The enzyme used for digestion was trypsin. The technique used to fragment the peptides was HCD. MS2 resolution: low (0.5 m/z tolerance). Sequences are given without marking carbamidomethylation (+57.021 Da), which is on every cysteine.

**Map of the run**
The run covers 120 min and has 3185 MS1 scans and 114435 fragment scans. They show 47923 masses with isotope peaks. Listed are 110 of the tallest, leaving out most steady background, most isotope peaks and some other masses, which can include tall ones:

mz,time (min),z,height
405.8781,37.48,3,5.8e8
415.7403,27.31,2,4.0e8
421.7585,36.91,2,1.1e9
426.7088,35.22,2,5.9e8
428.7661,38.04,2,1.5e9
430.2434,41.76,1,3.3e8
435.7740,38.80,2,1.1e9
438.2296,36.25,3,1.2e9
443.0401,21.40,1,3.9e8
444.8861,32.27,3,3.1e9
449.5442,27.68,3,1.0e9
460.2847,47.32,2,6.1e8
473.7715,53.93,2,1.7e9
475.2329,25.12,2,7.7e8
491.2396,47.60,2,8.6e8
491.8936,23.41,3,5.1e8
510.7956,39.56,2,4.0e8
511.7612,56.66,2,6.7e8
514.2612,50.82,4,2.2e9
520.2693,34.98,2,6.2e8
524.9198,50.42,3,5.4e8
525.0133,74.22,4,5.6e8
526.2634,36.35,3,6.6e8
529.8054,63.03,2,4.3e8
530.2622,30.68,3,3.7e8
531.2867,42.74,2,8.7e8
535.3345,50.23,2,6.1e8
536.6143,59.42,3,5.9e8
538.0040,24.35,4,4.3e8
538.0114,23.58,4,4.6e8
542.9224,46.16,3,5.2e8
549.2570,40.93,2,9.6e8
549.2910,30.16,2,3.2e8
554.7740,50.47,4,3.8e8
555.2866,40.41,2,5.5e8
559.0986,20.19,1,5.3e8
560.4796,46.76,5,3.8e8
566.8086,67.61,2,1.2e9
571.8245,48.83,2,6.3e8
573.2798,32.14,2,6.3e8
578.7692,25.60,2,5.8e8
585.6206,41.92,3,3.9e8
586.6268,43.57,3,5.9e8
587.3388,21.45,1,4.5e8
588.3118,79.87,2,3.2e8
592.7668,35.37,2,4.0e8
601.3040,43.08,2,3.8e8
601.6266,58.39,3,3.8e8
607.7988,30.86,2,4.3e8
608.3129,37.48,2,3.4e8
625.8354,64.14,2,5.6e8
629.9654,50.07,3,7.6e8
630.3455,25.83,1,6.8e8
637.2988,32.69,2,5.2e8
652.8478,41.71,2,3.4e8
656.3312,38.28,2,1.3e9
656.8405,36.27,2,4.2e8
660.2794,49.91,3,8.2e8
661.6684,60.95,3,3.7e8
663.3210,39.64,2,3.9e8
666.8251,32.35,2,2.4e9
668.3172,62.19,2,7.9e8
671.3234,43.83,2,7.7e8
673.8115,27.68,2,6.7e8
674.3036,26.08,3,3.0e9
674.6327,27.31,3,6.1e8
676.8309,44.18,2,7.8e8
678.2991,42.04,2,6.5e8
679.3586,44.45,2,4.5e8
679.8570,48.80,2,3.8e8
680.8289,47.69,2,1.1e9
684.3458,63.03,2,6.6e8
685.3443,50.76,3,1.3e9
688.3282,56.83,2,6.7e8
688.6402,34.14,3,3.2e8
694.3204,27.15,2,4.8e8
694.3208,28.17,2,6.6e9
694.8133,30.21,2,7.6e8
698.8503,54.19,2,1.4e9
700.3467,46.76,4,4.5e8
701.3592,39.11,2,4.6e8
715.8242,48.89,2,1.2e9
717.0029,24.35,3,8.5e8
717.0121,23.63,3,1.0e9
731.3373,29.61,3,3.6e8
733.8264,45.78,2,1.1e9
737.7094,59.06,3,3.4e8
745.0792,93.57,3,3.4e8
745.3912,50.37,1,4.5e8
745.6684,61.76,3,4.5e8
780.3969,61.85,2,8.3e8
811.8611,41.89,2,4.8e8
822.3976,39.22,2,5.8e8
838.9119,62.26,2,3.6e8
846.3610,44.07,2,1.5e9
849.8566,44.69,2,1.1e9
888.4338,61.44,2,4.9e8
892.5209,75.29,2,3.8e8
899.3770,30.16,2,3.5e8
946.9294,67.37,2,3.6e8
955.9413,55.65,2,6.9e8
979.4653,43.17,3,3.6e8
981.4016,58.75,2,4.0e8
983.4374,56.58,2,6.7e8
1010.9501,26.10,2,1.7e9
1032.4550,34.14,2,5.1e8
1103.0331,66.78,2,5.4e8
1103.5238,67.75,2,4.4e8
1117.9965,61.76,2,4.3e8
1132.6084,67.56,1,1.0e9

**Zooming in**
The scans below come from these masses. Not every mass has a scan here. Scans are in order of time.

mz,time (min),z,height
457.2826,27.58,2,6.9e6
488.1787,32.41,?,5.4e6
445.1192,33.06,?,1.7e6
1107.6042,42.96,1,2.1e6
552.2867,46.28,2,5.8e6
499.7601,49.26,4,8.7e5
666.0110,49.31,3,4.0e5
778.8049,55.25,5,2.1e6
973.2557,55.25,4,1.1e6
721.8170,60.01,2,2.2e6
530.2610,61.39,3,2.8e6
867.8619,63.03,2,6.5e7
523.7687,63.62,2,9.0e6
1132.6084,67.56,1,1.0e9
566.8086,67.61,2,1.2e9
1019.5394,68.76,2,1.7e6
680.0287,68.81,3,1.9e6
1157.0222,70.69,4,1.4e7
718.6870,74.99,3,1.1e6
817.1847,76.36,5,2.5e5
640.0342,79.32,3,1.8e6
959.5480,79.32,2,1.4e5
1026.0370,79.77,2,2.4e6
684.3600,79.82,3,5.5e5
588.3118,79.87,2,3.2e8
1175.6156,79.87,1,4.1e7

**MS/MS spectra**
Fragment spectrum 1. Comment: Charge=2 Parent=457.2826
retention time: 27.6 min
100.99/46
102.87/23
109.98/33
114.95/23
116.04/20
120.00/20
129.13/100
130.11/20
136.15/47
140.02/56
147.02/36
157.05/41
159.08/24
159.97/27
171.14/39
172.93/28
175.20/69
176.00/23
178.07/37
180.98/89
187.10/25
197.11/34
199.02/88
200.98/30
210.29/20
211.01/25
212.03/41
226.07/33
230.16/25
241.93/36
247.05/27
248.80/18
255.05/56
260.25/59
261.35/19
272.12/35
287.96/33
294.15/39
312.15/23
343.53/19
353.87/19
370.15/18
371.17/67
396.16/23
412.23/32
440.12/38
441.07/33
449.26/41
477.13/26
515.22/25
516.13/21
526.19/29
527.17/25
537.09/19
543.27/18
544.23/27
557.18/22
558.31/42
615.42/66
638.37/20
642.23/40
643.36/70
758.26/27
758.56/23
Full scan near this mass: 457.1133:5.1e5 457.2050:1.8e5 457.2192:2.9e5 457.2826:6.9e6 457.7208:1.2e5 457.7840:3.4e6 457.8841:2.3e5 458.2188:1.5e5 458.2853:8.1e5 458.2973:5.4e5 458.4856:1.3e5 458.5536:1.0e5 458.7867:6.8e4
Best candidate: RSLSVVPR (95%)
Fragment assignments:
129.13	a1
157.05	y1-H2O
175.20	y1
226.07	b2-H2O
272.12	y2
371.17	y3
526.19	b5-NH3
543.27	b5
557.18	y5
642.23	b6

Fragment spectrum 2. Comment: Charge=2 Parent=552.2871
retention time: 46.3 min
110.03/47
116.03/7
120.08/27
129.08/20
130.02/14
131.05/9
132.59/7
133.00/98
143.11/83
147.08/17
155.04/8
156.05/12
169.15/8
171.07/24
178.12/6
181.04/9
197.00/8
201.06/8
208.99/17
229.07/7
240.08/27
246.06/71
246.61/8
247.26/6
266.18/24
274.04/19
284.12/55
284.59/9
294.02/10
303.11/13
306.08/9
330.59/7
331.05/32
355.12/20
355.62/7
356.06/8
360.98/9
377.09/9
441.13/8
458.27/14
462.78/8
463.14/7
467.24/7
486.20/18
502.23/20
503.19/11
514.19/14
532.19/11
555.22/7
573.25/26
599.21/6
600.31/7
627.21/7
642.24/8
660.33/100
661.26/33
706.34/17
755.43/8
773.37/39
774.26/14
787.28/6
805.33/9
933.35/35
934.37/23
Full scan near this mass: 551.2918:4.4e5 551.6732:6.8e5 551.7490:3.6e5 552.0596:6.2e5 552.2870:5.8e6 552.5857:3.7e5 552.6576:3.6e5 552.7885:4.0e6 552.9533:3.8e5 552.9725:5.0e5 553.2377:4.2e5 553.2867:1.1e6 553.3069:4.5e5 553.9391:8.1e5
Best candidate: GLCLSAFAHK (99%)
Fragment assignments:
110.03	imm(H)
120.08	imm(F)
129.08	y1-H2O
143.11	a2
147.08	y1
171.07	b2
266.18	y2-H2O
284.12	y2
303.11	a3
330.59	y6++
331.05	b3
355.12	y3
467.24	y8++
502.23	y4
555.22	y5-H2O
573.25	y5
642.24	y6-H2O
660.33	y6
661.26	y6 isotope
755.43	y7-H2O
773.37	y7
774.26	y7 isotope
933.35	y8
934.37	y8 isotope

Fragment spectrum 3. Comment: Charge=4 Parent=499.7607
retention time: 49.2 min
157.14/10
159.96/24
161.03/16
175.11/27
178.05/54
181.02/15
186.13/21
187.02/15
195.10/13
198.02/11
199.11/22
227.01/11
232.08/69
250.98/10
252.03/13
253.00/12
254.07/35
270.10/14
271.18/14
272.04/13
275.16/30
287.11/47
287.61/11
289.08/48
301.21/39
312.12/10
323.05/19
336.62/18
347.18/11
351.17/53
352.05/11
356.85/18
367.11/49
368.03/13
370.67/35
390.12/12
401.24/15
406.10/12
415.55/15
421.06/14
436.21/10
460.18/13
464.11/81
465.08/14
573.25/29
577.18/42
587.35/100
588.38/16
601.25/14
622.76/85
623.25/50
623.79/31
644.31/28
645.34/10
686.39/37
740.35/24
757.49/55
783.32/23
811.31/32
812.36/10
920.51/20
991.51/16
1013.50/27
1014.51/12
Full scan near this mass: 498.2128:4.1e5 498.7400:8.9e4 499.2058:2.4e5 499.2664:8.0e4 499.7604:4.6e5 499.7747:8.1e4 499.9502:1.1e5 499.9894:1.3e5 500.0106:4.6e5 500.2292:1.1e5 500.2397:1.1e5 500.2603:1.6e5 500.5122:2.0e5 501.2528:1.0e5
Best candidate: CQPPPGDPRPLHALLDGR (99%)
Fragment assignments:
175.11	y1
232.08	y2
287.11	y5++
289.08	b2
347.18	y3
460.18	y4
573.25	y5
622.76	y11++
644.31	y6
645.34	y6 isotope
757.49	y14++
991.51	y9

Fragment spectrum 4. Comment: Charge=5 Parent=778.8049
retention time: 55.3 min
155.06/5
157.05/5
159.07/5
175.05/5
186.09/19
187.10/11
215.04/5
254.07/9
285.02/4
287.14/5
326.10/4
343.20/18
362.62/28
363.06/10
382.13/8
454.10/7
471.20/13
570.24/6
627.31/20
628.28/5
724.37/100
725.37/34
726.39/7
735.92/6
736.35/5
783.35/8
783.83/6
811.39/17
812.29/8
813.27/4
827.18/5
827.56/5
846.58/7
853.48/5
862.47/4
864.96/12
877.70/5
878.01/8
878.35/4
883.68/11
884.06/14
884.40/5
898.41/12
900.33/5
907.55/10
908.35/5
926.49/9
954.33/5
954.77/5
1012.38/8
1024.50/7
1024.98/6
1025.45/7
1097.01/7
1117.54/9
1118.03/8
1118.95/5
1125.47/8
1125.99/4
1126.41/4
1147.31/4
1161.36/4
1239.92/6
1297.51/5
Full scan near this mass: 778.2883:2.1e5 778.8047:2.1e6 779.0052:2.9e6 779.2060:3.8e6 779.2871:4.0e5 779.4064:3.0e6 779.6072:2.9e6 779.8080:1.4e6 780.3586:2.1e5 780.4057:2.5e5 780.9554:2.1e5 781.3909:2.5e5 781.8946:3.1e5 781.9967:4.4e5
Best candidate: ITGKPIKLTQVEHRIGFEWNEDGAGTNSSPGVQPAR (99%)
Fragment assignments:
157.05	y1-H2O
159.07	imm(W)
175.05	y1
215.04	b2
254.07	b3-H2O
326.10	y3-NH3
343.20	y3
362.62	y7++
382.13	b4-H2O
471.20	y4
570.24	y5
627.31	y6
628.28	y6 isotope
724.37	y7
725.37	y7 isotope
783.35	b20+++
811.39	y8
812.29	y8 isotope
864.96	b22+++
884.06	b23+++
898.41	y9
907.55	b24+++
926.49	b25+++
1012.38	y10
1024.50	b18++
1117.54	b19++

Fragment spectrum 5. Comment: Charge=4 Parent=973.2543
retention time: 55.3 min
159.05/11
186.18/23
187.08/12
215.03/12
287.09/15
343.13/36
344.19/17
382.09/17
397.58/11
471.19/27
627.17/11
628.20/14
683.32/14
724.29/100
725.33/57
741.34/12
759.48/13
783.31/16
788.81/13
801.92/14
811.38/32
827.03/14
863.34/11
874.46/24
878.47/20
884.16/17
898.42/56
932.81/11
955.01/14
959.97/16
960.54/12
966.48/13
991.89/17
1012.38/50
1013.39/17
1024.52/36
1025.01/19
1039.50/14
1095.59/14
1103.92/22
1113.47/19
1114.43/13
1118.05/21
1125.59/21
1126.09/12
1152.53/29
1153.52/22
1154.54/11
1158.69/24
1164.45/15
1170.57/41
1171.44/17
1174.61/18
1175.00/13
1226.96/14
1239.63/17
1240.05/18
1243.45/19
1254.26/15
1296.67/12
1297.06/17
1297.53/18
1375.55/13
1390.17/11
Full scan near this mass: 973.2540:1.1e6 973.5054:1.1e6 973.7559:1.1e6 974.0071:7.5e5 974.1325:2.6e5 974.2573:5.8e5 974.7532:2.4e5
Same neutral mass as scan 4, at another charge and at about the same time. Recurring here: scan 4's b18++, y3, y4, y6, y7, y8, y9 and y10.
Best candidate: ITGKPIKLTQVEHRIGFEWNEDGAGTNSSPGVQPAR (99%)
Fragment assignments:
159.05	imm(W)
215.03	b2
343.13	y3
382.09	b4-H2O
471.19	y4
627.17	y6
724.29	y7
725.33	y7 isotope
811.38	y8
898.42	y9
959.97	b17++
1012.38	y10
1013.39	y10 isotope
1024.52	b18++
1113.47	y11
1114.43	y11 isotope
1118.05	b19++
1152.53	y12-H2O
1164.45	y32+++
1170.57	y12
1171.44	y12 isotope
1174.61	b20++
1239.63	b21++ or b35+++
1296.67	b22++

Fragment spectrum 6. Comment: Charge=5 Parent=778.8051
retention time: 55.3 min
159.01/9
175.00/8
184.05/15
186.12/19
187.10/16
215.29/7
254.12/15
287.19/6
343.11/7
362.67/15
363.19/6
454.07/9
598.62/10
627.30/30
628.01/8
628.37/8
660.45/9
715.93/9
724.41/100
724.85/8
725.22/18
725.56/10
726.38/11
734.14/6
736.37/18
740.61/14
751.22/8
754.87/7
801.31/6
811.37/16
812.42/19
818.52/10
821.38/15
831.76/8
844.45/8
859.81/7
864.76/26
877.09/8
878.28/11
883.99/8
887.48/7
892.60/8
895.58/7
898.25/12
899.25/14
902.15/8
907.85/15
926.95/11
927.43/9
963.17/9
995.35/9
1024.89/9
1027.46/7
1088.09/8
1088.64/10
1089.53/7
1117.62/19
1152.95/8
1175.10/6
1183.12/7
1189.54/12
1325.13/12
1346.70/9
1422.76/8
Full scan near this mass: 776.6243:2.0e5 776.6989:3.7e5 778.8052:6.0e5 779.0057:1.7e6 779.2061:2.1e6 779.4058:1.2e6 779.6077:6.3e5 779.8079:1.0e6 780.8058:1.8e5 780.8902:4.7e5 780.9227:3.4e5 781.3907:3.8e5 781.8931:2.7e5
The same precursor as scan 4 and at about the same time. The peaks in common include that scan's b23+++, y1, y3, y6, y7, y7++, y8 and y9.
Best candidate: ITGKPIKLTQVEHRIGFEWNEDGAGTNSSPGVQPAR (90%)
Fragment assignments:
159.01	imm(W)
175.00	y1
215.29	b2
254.12	b3-H2O
343.11	y3
362.67	y7++
627.30	y6
724.41	y7
801.31	b14++
811.37	y8
883.99	b23+++
898.25	y9
995.35	y10-NH3
1024.89	b18++
1027.46	b28+++
1088.64	y21++ or b30+++
1117.62	b19++
1175.10	b20++
1325.13	b23++

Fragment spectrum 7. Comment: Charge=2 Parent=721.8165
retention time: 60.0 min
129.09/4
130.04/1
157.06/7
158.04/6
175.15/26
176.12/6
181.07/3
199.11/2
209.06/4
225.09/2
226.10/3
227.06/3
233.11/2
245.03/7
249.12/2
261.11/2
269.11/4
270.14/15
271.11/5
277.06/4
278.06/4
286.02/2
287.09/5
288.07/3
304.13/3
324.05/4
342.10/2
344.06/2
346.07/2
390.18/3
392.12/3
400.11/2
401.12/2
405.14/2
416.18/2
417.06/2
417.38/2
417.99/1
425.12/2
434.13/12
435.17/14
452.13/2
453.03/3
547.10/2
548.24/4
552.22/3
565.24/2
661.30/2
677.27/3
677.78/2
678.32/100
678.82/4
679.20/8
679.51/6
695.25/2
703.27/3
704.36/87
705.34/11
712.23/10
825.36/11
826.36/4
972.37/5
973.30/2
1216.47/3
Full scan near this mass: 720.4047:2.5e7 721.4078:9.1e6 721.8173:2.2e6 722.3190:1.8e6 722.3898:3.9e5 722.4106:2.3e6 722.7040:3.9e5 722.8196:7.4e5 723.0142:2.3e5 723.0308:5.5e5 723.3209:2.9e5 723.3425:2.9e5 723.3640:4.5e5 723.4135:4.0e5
Best candidate: EPDEFLCFTER (99%)
Fragment assignments:
157.06	y1-H2O
175.15	y1
209.06	b2-H2O
227.06	b2
287.09	y2-NH3
304.13	y2
324.05	b3-H2O
405.14	y3
453.03	b4-H2O
552.22	y4
695.25	y5-NH3
703.27	a6
712.23	y5
825.36	y6
826.36	y6 isotope
972.37	y7
973.30	y7 isotope
1216.47	y9

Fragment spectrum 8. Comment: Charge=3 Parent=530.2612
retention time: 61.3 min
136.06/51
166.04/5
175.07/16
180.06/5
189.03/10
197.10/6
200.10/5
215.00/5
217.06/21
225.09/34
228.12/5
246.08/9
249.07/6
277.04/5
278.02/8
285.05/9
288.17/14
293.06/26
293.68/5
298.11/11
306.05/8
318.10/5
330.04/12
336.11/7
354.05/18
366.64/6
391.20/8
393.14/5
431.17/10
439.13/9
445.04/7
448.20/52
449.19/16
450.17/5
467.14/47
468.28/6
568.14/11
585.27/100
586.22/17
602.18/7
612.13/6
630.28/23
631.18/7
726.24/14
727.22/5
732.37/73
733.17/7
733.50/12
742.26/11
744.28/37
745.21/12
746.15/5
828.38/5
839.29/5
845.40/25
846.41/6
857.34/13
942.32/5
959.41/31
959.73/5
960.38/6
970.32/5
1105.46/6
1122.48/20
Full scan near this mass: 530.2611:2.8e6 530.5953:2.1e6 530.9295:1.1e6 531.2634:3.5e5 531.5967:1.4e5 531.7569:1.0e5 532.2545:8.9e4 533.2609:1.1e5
Best candidate: HSELYNLFHCLR (99%)
Fragment assignments:
136.06	imm(Y)
175.07	y1
197.10	a2
225.09	b2
288.17	y2
293.06	y4++
336.11	b3-H2O
354.05	b3
366.64	y5++
431.17	y3-NH3
439.13	a4
448.20	y3
467.14	b4
468.28	b4 isotope
568.14	y4-NH3
585.27	y4
586.22	y4 isotope
612.13	b5-H2O
630.28	b5
631.18	b5 isotope
726.24	y11++ or b6-H2O
732.37	y5
733.17	y5 isotope
744.28	b6
745.21	b6 isotope
828.38	y6-NH3
845.40	y6
846.41	y6 isotope
857.34	b7
959.41	y7
1105.46	y8-NH3
1122.48	y8

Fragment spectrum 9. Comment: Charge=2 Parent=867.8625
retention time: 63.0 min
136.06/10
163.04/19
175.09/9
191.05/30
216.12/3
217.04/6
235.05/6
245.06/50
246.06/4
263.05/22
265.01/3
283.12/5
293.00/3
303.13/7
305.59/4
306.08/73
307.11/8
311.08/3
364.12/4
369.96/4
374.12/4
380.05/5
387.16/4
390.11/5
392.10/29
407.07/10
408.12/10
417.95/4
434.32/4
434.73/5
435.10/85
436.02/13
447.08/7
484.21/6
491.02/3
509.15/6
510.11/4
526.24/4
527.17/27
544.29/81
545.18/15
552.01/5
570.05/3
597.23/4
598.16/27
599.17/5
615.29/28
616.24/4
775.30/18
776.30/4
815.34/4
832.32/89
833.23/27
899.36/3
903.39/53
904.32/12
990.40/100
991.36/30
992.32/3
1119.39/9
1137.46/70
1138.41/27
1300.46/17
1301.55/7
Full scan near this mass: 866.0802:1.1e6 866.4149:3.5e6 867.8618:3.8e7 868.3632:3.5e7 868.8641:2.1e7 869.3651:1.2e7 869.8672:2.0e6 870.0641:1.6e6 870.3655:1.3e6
Best candidate: (carb)-FDEYFSAGCAPGSQR (90%)
Fragment assignments:
136.06	imm(Y)
163.04	a1
175.09	y1
191.05	b1
303.13	y2
306.08	b2
390.11	y3
407.07	a3
435.10	b3
436.02	b3 isotope
447.08	y4
526.24	y5-H2O
527.17	y5-NH3
544.29	y5
545.18	y5 isotope
597.23	y6-H2O
598.16	b4
599.17	b4 isotope
615.29	y6
616.24	y6 isotope
775.30	y7
776.30	y7 isotope
815.34	y8-NH3
832.32	y8 or b6
903.39	y9
904.32	y9 isotope
990.40	y10
991.36	y10 isotope
1119.39	y11-H2O
1137.46	y11
1138.41	y11 isotope
1300.46	y12
1301.55	y12 isotope

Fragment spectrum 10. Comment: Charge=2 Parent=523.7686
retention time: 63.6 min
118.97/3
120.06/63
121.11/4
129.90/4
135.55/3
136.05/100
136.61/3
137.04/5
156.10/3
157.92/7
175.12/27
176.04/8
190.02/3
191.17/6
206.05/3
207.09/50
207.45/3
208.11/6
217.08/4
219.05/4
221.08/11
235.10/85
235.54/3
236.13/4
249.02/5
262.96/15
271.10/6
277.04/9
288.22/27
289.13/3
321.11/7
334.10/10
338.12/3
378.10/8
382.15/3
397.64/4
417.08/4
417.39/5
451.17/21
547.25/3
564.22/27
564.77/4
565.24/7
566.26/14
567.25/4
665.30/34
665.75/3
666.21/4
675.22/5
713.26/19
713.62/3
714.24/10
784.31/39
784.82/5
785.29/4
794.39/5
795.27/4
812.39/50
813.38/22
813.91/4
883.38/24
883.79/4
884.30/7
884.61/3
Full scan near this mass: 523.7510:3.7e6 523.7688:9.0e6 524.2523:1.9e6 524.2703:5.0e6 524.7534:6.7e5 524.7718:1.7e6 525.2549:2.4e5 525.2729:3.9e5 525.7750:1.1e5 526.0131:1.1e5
Best candidate: YAFTFELR (99%)
Fragment assignments:
120.06	imm(F)
175.12	y1
207.09	a2
217.08	b2-H2O
235.10	b2
271.10	y2-NH3
288.22	y2
382.15	b3
547.25	y4-NH3
564.22	y4
665.30	y5
794.39	y6-H2O
812.39	y6
813.38	y6 isotope
883.38	y7

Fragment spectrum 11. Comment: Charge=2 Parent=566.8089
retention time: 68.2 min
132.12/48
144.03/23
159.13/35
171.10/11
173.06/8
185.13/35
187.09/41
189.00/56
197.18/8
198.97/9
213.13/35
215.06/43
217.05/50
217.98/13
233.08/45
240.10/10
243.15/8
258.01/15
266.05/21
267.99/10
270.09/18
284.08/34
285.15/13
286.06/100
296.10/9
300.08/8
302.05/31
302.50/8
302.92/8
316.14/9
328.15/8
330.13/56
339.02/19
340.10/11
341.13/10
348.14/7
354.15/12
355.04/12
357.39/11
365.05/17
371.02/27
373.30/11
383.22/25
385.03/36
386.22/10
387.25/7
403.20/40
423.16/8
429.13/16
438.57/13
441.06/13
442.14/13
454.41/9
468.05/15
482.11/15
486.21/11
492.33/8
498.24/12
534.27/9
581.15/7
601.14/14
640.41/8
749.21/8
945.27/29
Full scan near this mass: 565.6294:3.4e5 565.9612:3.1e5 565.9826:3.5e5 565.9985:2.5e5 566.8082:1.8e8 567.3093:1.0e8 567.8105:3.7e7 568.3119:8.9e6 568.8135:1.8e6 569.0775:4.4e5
Best candidate: GDIVLTSVDTL (99%)
Fragment assignments:
132.12	y1
173.06	b2
233.08	y2
258.01	a3
267.99	b3-H2O
286.06	b3
348.14	y3
385.03	b4
386.22	b4 isotope
429.13	y4-H2O
498.24	b5
534.27	y5
581.15	b6-H2O

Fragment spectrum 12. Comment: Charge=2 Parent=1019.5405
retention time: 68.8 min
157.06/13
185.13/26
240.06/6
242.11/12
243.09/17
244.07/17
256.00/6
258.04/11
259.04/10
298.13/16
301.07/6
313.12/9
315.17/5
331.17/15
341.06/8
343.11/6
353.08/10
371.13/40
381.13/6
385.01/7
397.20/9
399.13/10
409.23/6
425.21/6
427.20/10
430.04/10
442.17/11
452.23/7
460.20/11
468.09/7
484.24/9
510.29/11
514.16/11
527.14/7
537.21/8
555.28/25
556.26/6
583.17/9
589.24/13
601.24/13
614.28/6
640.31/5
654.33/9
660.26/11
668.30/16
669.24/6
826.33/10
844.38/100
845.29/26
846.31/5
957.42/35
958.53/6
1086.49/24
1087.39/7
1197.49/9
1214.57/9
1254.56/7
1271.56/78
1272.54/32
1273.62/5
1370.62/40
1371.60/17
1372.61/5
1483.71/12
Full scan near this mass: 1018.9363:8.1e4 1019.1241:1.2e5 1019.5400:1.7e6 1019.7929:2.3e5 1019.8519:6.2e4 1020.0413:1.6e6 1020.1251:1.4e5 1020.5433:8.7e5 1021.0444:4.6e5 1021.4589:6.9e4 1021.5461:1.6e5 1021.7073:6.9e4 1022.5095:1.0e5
Best candidate: AILEQLVGQELPSAEESPK (99%)
Fragment assignments:
157.06	a2
185.13	b2
298.13	b3
313.12	y3-H2O
331.17	y3
399.13	a4
409.23	b4-H2O
427.20	b4
442.17	y4-H2O
460.20	y4
527.14	a5
537.21	b5-H2O
555.28	b5
556.26	b5 isotope
589.24	y5
640.31	a6
660.26	y6
668.30	b6
669.24	b6 isotope
826.33	y8-H2O
844.38	y8
845.29	y8 isotope
957.42	y9
958.53	y9 isotope
1086.49	y10
1087.39	y10 isotope
1197.49	y11-NH3
1214.57	y11
1254.56	y12-NH3
1271.56	y12
1272.54	y12 isotope
1370.62	y13
1371.60	y13 isotope
1483.71	y14

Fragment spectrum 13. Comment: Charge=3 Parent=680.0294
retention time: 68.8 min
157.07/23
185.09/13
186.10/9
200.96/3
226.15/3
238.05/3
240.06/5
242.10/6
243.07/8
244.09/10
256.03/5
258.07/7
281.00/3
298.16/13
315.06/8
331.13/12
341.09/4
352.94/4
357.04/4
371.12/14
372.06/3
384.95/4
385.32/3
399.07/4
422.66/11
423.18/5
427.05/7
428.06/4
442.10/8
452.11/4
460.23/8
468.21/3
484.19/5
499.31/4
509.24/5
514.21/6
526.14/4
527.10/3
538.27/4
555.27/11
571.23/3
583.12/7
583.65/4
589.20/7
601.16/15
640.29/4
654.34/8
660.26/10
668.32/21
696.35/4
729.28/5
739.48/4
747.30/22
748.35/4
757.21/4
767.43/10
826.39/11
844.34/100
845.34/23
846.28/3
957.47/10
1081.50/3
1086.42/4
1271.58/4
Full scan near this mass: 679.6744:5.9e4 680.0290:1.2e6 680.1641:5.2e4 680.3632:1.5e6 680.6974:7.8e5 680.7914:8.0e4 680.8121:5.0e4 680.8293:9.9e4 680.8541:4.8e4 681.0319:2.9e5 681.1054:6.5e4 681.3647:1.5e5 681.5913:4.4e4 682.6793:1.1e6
Same neutral mass as scan 12, at another charge and at about the same time. Shared peaks include that scan's y3, y4, y5, y6, y8, y9, y10 and y12.
Best candidate: AILEQLVGQELPSAEESPK (99%)
Fragment assignments:
157.07	a2
185.09	b2
226.15	y2-H2O
244.09	y2
298.16	b3
331.13	y3
422.66	y8++
442.10	y4-H2O
460.23	y4
538.27	b5-NH3
555.27	b5
571.23	y5-H2O
589.20	y5
660.26	y6
668.32	b6
729.28	y7-H2O
747.30	y7
748.35	y7 isotope
767.43	b7
826.39	y8-H2O
844.34	y8
845.34	y8 isotope
957.47	y9
1081.50	b10
1086.42	y10
1271.58	y12

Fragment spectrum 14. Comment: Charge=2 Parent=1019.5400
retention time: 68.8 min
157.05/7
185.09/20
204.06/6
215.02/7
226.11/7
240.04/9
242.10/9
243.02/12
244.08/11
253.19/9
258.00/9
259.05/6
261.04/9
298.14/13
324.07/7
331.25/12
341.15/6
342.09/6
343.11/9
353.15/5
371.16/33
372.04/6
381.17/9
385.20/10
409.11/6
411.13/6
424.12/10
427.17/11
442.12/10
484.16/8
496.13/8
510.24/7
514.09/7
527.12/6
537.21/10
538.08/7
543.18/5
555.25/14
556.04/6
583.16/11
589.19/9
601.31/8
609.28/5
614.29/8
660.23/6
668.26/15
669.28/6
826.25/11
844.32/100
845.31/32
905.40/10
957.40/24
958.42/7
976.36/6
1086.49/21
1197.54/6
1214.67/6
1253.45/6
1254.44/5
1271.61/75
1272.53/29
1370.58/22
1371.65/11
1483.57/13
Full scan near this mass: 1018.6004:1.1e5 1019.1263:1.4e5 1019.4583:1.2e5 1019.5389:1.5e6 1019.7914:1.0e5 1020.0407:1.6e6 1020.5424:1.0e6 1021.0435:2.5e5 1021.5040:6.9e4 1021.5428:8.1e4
Same neutral mass as scan 13, at another charge and at about the same time. The peaks in common include scan 13's y2, y3, y5, y6, y8, y9, y10 and y12.
Best candidate: AILEQLVGQELPSAEESPK (99%)
Fragment assignments:
157.05	a2
185.09	b2
226.11	y2-H2O
244.08	y2
298.14	b3
331.25	y3
409.11	b4-H2O
427.17	b4
442.12	y4-H2O
527.12	a5
537.21	b5-H2O
555.25	b5
589.19	y5
660.23	y6
668.26	b6
669.28	b6 isotope
826.25	y8-H2O
844.32	y8
845.31	y8 isotope
957.40	y9
958.42	y9 isotope
1086.49	y10
1197.54	y11-NH3
1253.45	y12-H2O
1271.61	y12
1272.53	y12 isotope
1370.58	y13
1371.65	y13 isotope
1483.57	y14

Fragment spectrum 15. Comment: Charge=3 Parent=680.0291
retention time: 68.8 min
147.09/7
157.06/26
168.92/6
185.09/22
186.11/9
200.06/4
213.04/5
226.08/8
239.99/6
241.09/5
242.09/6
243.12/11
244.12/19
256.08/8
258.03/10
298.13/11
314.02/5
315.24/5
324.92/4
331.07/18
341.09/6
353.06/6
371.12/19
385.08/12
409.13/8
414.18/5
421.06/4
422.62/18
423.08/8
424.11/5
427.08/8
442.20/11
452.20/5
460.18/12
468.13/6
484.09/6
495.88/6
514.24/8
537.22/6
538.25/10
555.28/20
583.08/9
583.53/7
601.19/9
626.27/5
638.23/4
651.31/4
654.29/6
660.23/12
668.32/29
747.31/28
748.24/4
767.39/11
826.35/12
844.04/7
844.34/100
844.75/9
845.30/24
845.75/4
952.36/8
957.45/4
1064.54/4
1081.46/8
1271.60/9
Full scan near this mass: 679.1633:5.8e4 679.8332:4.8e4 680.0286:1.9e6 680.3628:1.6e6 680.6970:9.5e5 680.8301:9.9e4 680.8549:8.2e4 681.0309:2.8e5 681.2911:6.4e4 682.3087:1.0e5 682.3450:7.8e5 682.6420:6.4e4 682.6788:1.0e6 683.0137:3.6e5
The same neutral mass as scan 14, at another charge and at about the same time. Shared peaks include scan 14's b5, b6, y2, y3, y6, y8, y9 and y12.
Best candidate: AILEQLVGQELPSAEESPK (99%)
Fragment assignments:
147.09	y1
157.06	a2
185.09	b2
226.08	y2-H2O
244.12	y2
298.13	b3
314.02	y3-NH3
331.07	y3
409.13	b4-H2O
422.62	y8++
427.08	b4
442.20	y4-H2O
460.18	y4
537.22	b5-H2O
538.25	b5-NH3
555.28	b5
651.31	b6-NH3
660.23	y6
668.32	b6
747.31	y7
748.24	y7 isotope
767.39	b7
826.35	y8-H2O
844.34	y8
952.36	b9
957.45	y9
1064.54	b10-NH3
1081.46	b10
1271.60	y12

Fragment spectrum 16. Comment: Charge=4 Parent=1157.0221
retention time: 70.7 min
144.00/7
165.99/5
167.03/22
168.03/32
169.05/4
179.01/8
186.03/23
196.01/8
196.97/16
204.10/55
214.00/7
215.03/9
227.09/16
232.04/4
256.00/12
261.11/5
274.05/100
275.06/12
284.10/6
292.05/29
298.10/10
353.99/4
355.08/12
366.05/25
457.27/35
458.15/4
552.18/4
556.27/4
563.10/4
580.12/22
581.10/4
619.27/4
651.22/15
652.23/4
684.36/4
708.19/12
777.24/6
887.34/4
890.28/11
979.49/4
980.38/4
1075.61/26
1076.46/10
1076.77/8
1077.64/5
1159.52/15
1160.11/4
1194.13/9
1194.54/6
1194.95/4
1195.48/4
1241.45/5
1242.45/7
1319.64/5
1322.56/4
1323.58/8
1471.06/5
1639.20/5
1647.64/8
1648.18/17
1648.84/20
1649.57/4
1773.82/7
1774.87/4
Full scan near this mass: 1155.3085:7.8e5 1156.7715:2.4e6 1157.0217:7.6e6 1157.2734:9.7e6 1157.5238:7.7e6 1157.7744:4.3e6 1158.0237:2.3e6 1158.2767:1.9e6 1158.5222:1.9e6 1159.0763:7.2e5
Best candidate: (fo)-LGGTCVNVGCVPKKVMWNTAVHSEFM(ox)HDHVDYGFQSCEGK (15%); or (fo)-LGGTCVNVGCVPKKVM(ox)WNTAVHSEFMHDHVDYGFQSCEGK (15%)
The site of the modification is ambiguous.
Fragment assignments (top candidate):
167.03	y3++
179.01	b4++
186.03	y2-H2O
204.10	y2
256.00	b3
355.08	y6++
366.05	b7++
563.10	y5-NH3
580.12	y5
581.10	y5 isotope
708.19	y6
1194.13	y30+++
1242.45	b12

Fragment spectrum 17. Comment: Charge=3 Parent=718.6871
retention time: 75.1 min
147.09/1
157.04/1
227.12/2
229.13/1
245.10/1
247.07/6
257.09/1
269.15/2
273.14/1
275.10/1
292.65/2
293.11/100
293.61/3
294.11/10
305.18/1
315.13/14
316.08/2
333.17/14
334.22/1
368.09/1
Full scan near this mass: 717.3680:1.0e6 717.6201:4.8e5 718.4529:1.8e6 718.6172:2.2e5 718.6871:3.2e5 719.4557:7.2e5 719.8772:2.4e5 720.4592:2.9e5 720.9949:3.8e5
Best candidate: none found

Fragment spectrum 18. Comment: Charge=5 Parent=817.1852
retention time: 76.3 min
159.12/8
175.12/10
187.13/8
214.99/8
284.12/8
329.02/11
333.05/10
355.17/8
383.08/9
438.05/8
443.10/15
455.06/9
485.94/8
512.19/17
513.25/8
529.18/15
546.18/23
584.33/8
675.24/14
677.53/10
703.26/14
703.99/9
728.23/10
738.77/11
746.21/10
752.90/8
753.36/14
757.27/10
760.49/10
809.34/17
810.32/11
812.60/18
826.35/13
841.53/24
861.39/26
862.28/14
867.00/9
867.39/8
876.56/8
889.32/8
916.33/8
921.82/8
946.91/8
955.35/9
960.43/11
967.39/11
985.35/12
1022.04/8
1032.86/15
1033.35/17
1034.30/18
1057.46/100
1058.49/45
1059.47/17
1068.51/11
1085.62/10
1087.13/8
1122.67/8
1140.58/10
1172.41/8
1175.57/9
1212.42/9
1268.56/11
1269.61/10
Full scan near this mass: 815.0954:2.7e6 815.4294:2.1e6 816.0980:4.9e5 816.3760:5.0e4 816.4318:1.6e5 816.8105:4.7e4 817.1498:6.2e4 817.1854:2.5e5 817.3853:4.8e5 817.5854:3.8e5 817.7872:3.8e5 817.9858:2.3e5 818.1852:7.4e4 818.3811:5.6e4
Best candidate: KGAWPSTLLSVQHVIDCGDAGSCEGGNDLPVWEYAHR (98%)
Fragment assignments:
159.12	imm(W)
175.12	y1
383.08	y3
443.10	b4
512.19	a5 or b10-H2O++
529.18	y4-NH3 or y8++
546.18	y4
675.24	y5
703.26	b13++
728.23	b7
752.90	b14++
757.27	y13++
809.34	b15++
841.53	b8
861.39	y6
862.28	y6 isotope
867.00	b16++
946.91	b17++
960.43	y7
1032.86	b19++
1057.46	y8
1058.49	y8 isotope
1068.51	b20++
1140.58	b11
1175.57	y21++
1268.56	b12 or y10-NH3

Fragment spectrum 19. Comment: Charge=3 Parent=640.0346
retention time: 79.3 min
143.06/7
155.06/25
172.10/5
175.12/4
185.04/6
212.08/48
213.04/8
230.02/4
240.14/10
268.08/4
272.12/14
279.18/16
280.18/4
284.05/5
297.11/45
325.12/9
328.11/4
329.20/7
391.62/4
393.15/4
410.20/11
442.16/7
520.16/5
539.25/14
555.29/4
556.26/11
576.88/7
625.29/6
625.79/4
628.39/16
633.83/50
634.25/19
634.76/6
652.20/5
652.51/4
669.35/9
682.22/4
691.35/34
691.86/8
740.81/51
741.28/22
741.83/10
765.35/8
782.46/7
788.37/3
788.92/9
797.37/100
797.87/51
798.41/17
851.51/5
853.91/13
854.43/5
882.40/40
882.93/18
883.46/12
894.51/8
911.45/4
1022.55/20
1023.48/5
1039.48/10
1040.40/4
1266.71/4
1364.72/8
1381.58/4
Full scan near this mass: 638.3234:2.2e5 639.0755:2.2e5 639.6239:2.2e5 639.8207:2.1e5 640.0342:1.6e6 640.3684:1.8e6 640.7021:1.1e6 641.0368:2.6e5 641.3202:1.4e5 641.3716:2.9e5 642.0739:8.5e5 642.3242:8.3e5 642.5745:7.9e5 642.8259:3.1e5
Best candidate: GPGILVDNIQELIGARPR (99%)
Fragment assignments:
155.06	b2
175.12	y1
212.08	b3
272.12	y2
297.11	a4
325.12	b4
391.62	y7++
410.20	y3-H2O or a5
520.16	y9++
539.25	y5-NH3
556.26	y5
576.88	y10++
633.83	y11++
669.35	y6
691.35	y12++
740.81	y13++
765.35	y7-NH3
782.46	y7
788.37	y14-H2O++
797.37	y14++
853.91	y15++
882.40	y16++
894.51	y8-NH3
911.45	y8
1022.55	y9-NH3
1023.48	y9-NH3 isotope
1039.48	y9
1040.40	y9 isotope
1266.71	y11
1364.72	y12-NH3
1381.58	y12

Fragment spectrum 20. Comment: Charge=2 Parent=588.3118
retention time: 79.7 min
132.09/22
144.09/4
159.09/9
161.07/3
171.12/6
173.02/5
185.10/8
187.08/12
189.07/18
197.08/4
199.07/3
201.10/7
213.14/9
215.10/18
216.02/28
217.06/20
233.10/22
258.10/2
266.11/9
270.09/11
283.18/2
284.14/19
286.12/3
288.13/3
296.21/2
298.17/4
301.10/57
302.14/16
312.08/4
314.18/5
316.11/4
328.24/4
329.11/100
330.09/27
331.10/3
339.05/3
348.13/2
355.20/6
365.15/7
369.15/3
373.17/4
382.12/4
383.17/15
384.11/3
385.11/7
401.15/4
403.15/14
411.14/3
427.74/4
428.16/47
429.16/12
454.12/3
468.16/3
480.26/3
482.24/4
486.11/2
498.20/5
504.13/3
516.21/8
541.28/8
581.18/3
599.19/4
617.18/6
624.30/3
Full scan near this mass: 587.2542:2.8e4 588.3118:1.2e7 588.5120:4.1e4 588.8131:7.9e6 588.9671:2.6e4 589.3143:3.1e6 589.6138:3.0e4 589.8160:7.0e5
Relative to scan 11, this peptide measures about 43.01 Da heavier. The peaks in common include scan 11's y1, y2 and y3. Shifted by that mass: that scan's b2 to 216.02, b3 to 329.11, b4 to 428.16, b5 to 541.28.
Best candidate: (carb)-GDIVLTSVDTL (90%)
Fragment assignments:
132.09	y1
215.10	y2-H2O
216.02	b2
233.10	y2
301.10	a3
329.11	b3
348.13	y3
428.16	b4
516.21	y5-H2O
541.28	b5
624.30	b6-H2O

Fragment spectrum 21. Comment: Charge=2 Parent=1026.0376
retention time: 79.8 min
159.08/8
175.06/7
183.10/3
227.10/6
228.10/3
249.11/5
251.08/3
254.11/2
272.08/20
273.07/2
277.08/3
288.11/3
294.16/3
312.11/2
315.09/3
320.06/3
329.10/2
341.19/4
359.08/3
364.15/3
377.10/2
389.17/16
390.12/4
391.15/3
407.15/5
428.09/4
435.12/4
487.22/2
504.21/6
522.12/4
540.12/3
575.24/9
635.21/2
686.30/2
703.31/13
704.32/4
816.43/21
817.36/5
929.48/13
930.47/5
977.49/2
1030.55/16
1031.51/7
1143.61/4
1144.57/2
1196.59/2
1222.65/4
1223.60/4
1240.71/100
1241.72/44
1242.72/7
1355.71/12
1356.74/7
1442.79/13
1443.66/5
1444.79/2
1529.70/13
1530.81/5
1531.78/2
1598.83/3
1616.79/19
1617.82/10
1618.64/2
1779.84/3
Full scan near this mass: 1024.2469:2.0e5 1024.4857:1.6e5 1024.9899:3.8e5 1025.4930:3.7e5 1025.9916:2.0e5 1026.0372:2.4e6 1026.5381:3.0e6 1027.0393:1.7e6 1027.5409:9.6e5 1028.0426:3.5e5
Best candidate: SALYSSSDPLTLLQADTLR (99%)
Fragment assignments:
159.08	b2
175.06	y1
254.11	b3-H2O
272.08	b3
288.11	y2
389.17	y3
390.12	y3 isotope
407.15	a4
435.12	b4
487.22	y4-NH3
522.12	b5
575.24	y5
686.30	y6-NH3
703.31	y6
704.32	y6 isotope
816.43	y7
817.36	y7 isotope
929.48	y8
930.47	y8 isotope
1030.55	y9
1031.51	y9 isotope
1143.61	y10
1144.57	y10 isotope
1222.65	y11-H2O
1223.60	y11-NH3
1240.71	y11
1241.72	y11 isotope
1355.71	y12
1356.74	y12 isotope
1442.79	y13
1443.66	y13 isotope
1529.70	y14 or b15-H2O
1598.83	y15-H2O
1616.79	y15
1617.82	y15 isotope
1779.84	y16

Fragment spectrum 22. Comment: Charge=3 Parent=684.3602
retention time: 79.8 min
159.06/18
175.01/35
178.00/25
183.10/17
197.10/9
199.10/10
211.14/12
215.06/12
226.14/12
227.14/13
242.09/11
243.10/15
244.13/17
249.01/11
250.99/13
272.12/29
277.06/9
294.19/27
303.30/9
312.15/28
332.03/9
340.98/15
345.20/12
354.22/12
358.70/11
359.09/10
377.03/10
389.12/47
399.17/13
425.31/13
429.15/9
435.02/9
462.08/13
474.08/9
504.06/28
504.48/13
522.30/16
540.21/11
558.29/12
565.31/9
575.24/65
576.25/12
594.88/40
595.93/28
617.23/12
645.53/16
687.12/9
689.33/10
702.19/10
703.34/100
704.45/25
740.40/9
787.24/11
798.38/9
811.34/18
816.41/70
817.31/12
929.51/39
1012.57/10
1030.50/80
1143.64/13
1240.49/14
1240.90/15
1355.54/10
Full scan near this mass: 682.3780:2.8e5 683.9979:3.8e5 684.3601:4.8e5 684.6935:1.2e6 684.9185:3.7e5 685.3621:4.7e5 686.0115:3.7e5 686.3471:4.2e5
Same neutral mass as scan 21, at another charge and at about the same time. Recurring here: scan 21's y1, y3, y5, y6, y7, y8, y9 and y10.
Best candidate: SALYSSSDPLTLLQADTLR (99%)
Fragment assignments:
159.06	b2
175.01	y1
244.13	a3
272.12	b3
389.12	y3
522.30	b5
558.29	y5-NH3
575.24	y5
576.25	y5 isotope
703.34	y6
704.45	y6 isotope
798.38	y7-H2O
811.34	b8
816.41	y7
817.31	y7 isotope
929.51	y8
1012.57	y9-H2O
1030.50	y9
1143.64	y10

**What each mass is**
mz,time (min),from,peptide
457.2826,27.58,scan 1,RSLSVVPR
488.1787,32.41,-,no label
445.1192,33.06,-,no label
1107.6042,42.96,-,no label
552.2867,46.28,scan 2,GLCLSAFAHK
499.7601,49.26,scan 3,CQPPPGDPRPLHALLDGR
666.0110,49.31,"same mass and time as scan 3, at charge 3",CQPPPGDPRPLHALLDGR
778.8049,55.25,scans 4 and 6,ITGKPIKLTQVEHRIGFEWNEDGAGTNSSPGVQPAR
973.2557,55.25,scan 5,ITGKPIKLTQVEHRIGFEWNEDGAGTNSSPGVQPAR
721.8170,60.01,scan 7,EPDEFLCFTER
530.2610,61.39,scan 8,HSELYNLFHCLR
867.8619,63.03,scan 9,(carb)-FDEYFSAGCAPGSQR
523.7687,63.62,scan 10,YAFTFELR
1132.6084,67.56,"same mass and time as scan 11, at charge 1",GDIVLTSVDTL
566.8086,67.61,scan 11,GDIVLTSVDTL
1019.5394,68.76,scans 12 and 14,AILEQLVGQELPSAEESPK
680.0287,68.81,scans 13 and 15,AILEQLVGQELPSAEESPK
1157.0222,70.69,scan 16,(fo)-LGGTCVNVGCVPKKVMWNTAVHSEFM(ox)HDHVDYGFQSCEGK (only a guess)
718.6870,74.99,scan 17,no label
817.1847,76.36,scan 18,KGAWPSTLLSVQHVIDCGDAGSCEGGNDLPVWEYAHR
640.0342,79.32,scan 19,GPGILVDNIQELIGARPR
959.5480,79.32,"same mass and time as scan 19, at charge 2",GPGILVDNIQELIGARPR
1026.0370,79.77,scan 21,SALYSSSDPLTLLQADTLR
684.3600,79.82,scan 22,SALYSSSDPLTLLQADTLR
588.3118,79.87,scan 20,(carb)-GDIVLTSVDTL
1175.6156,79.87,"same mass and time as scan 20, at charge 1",(carb)-GDIVLTSVDTL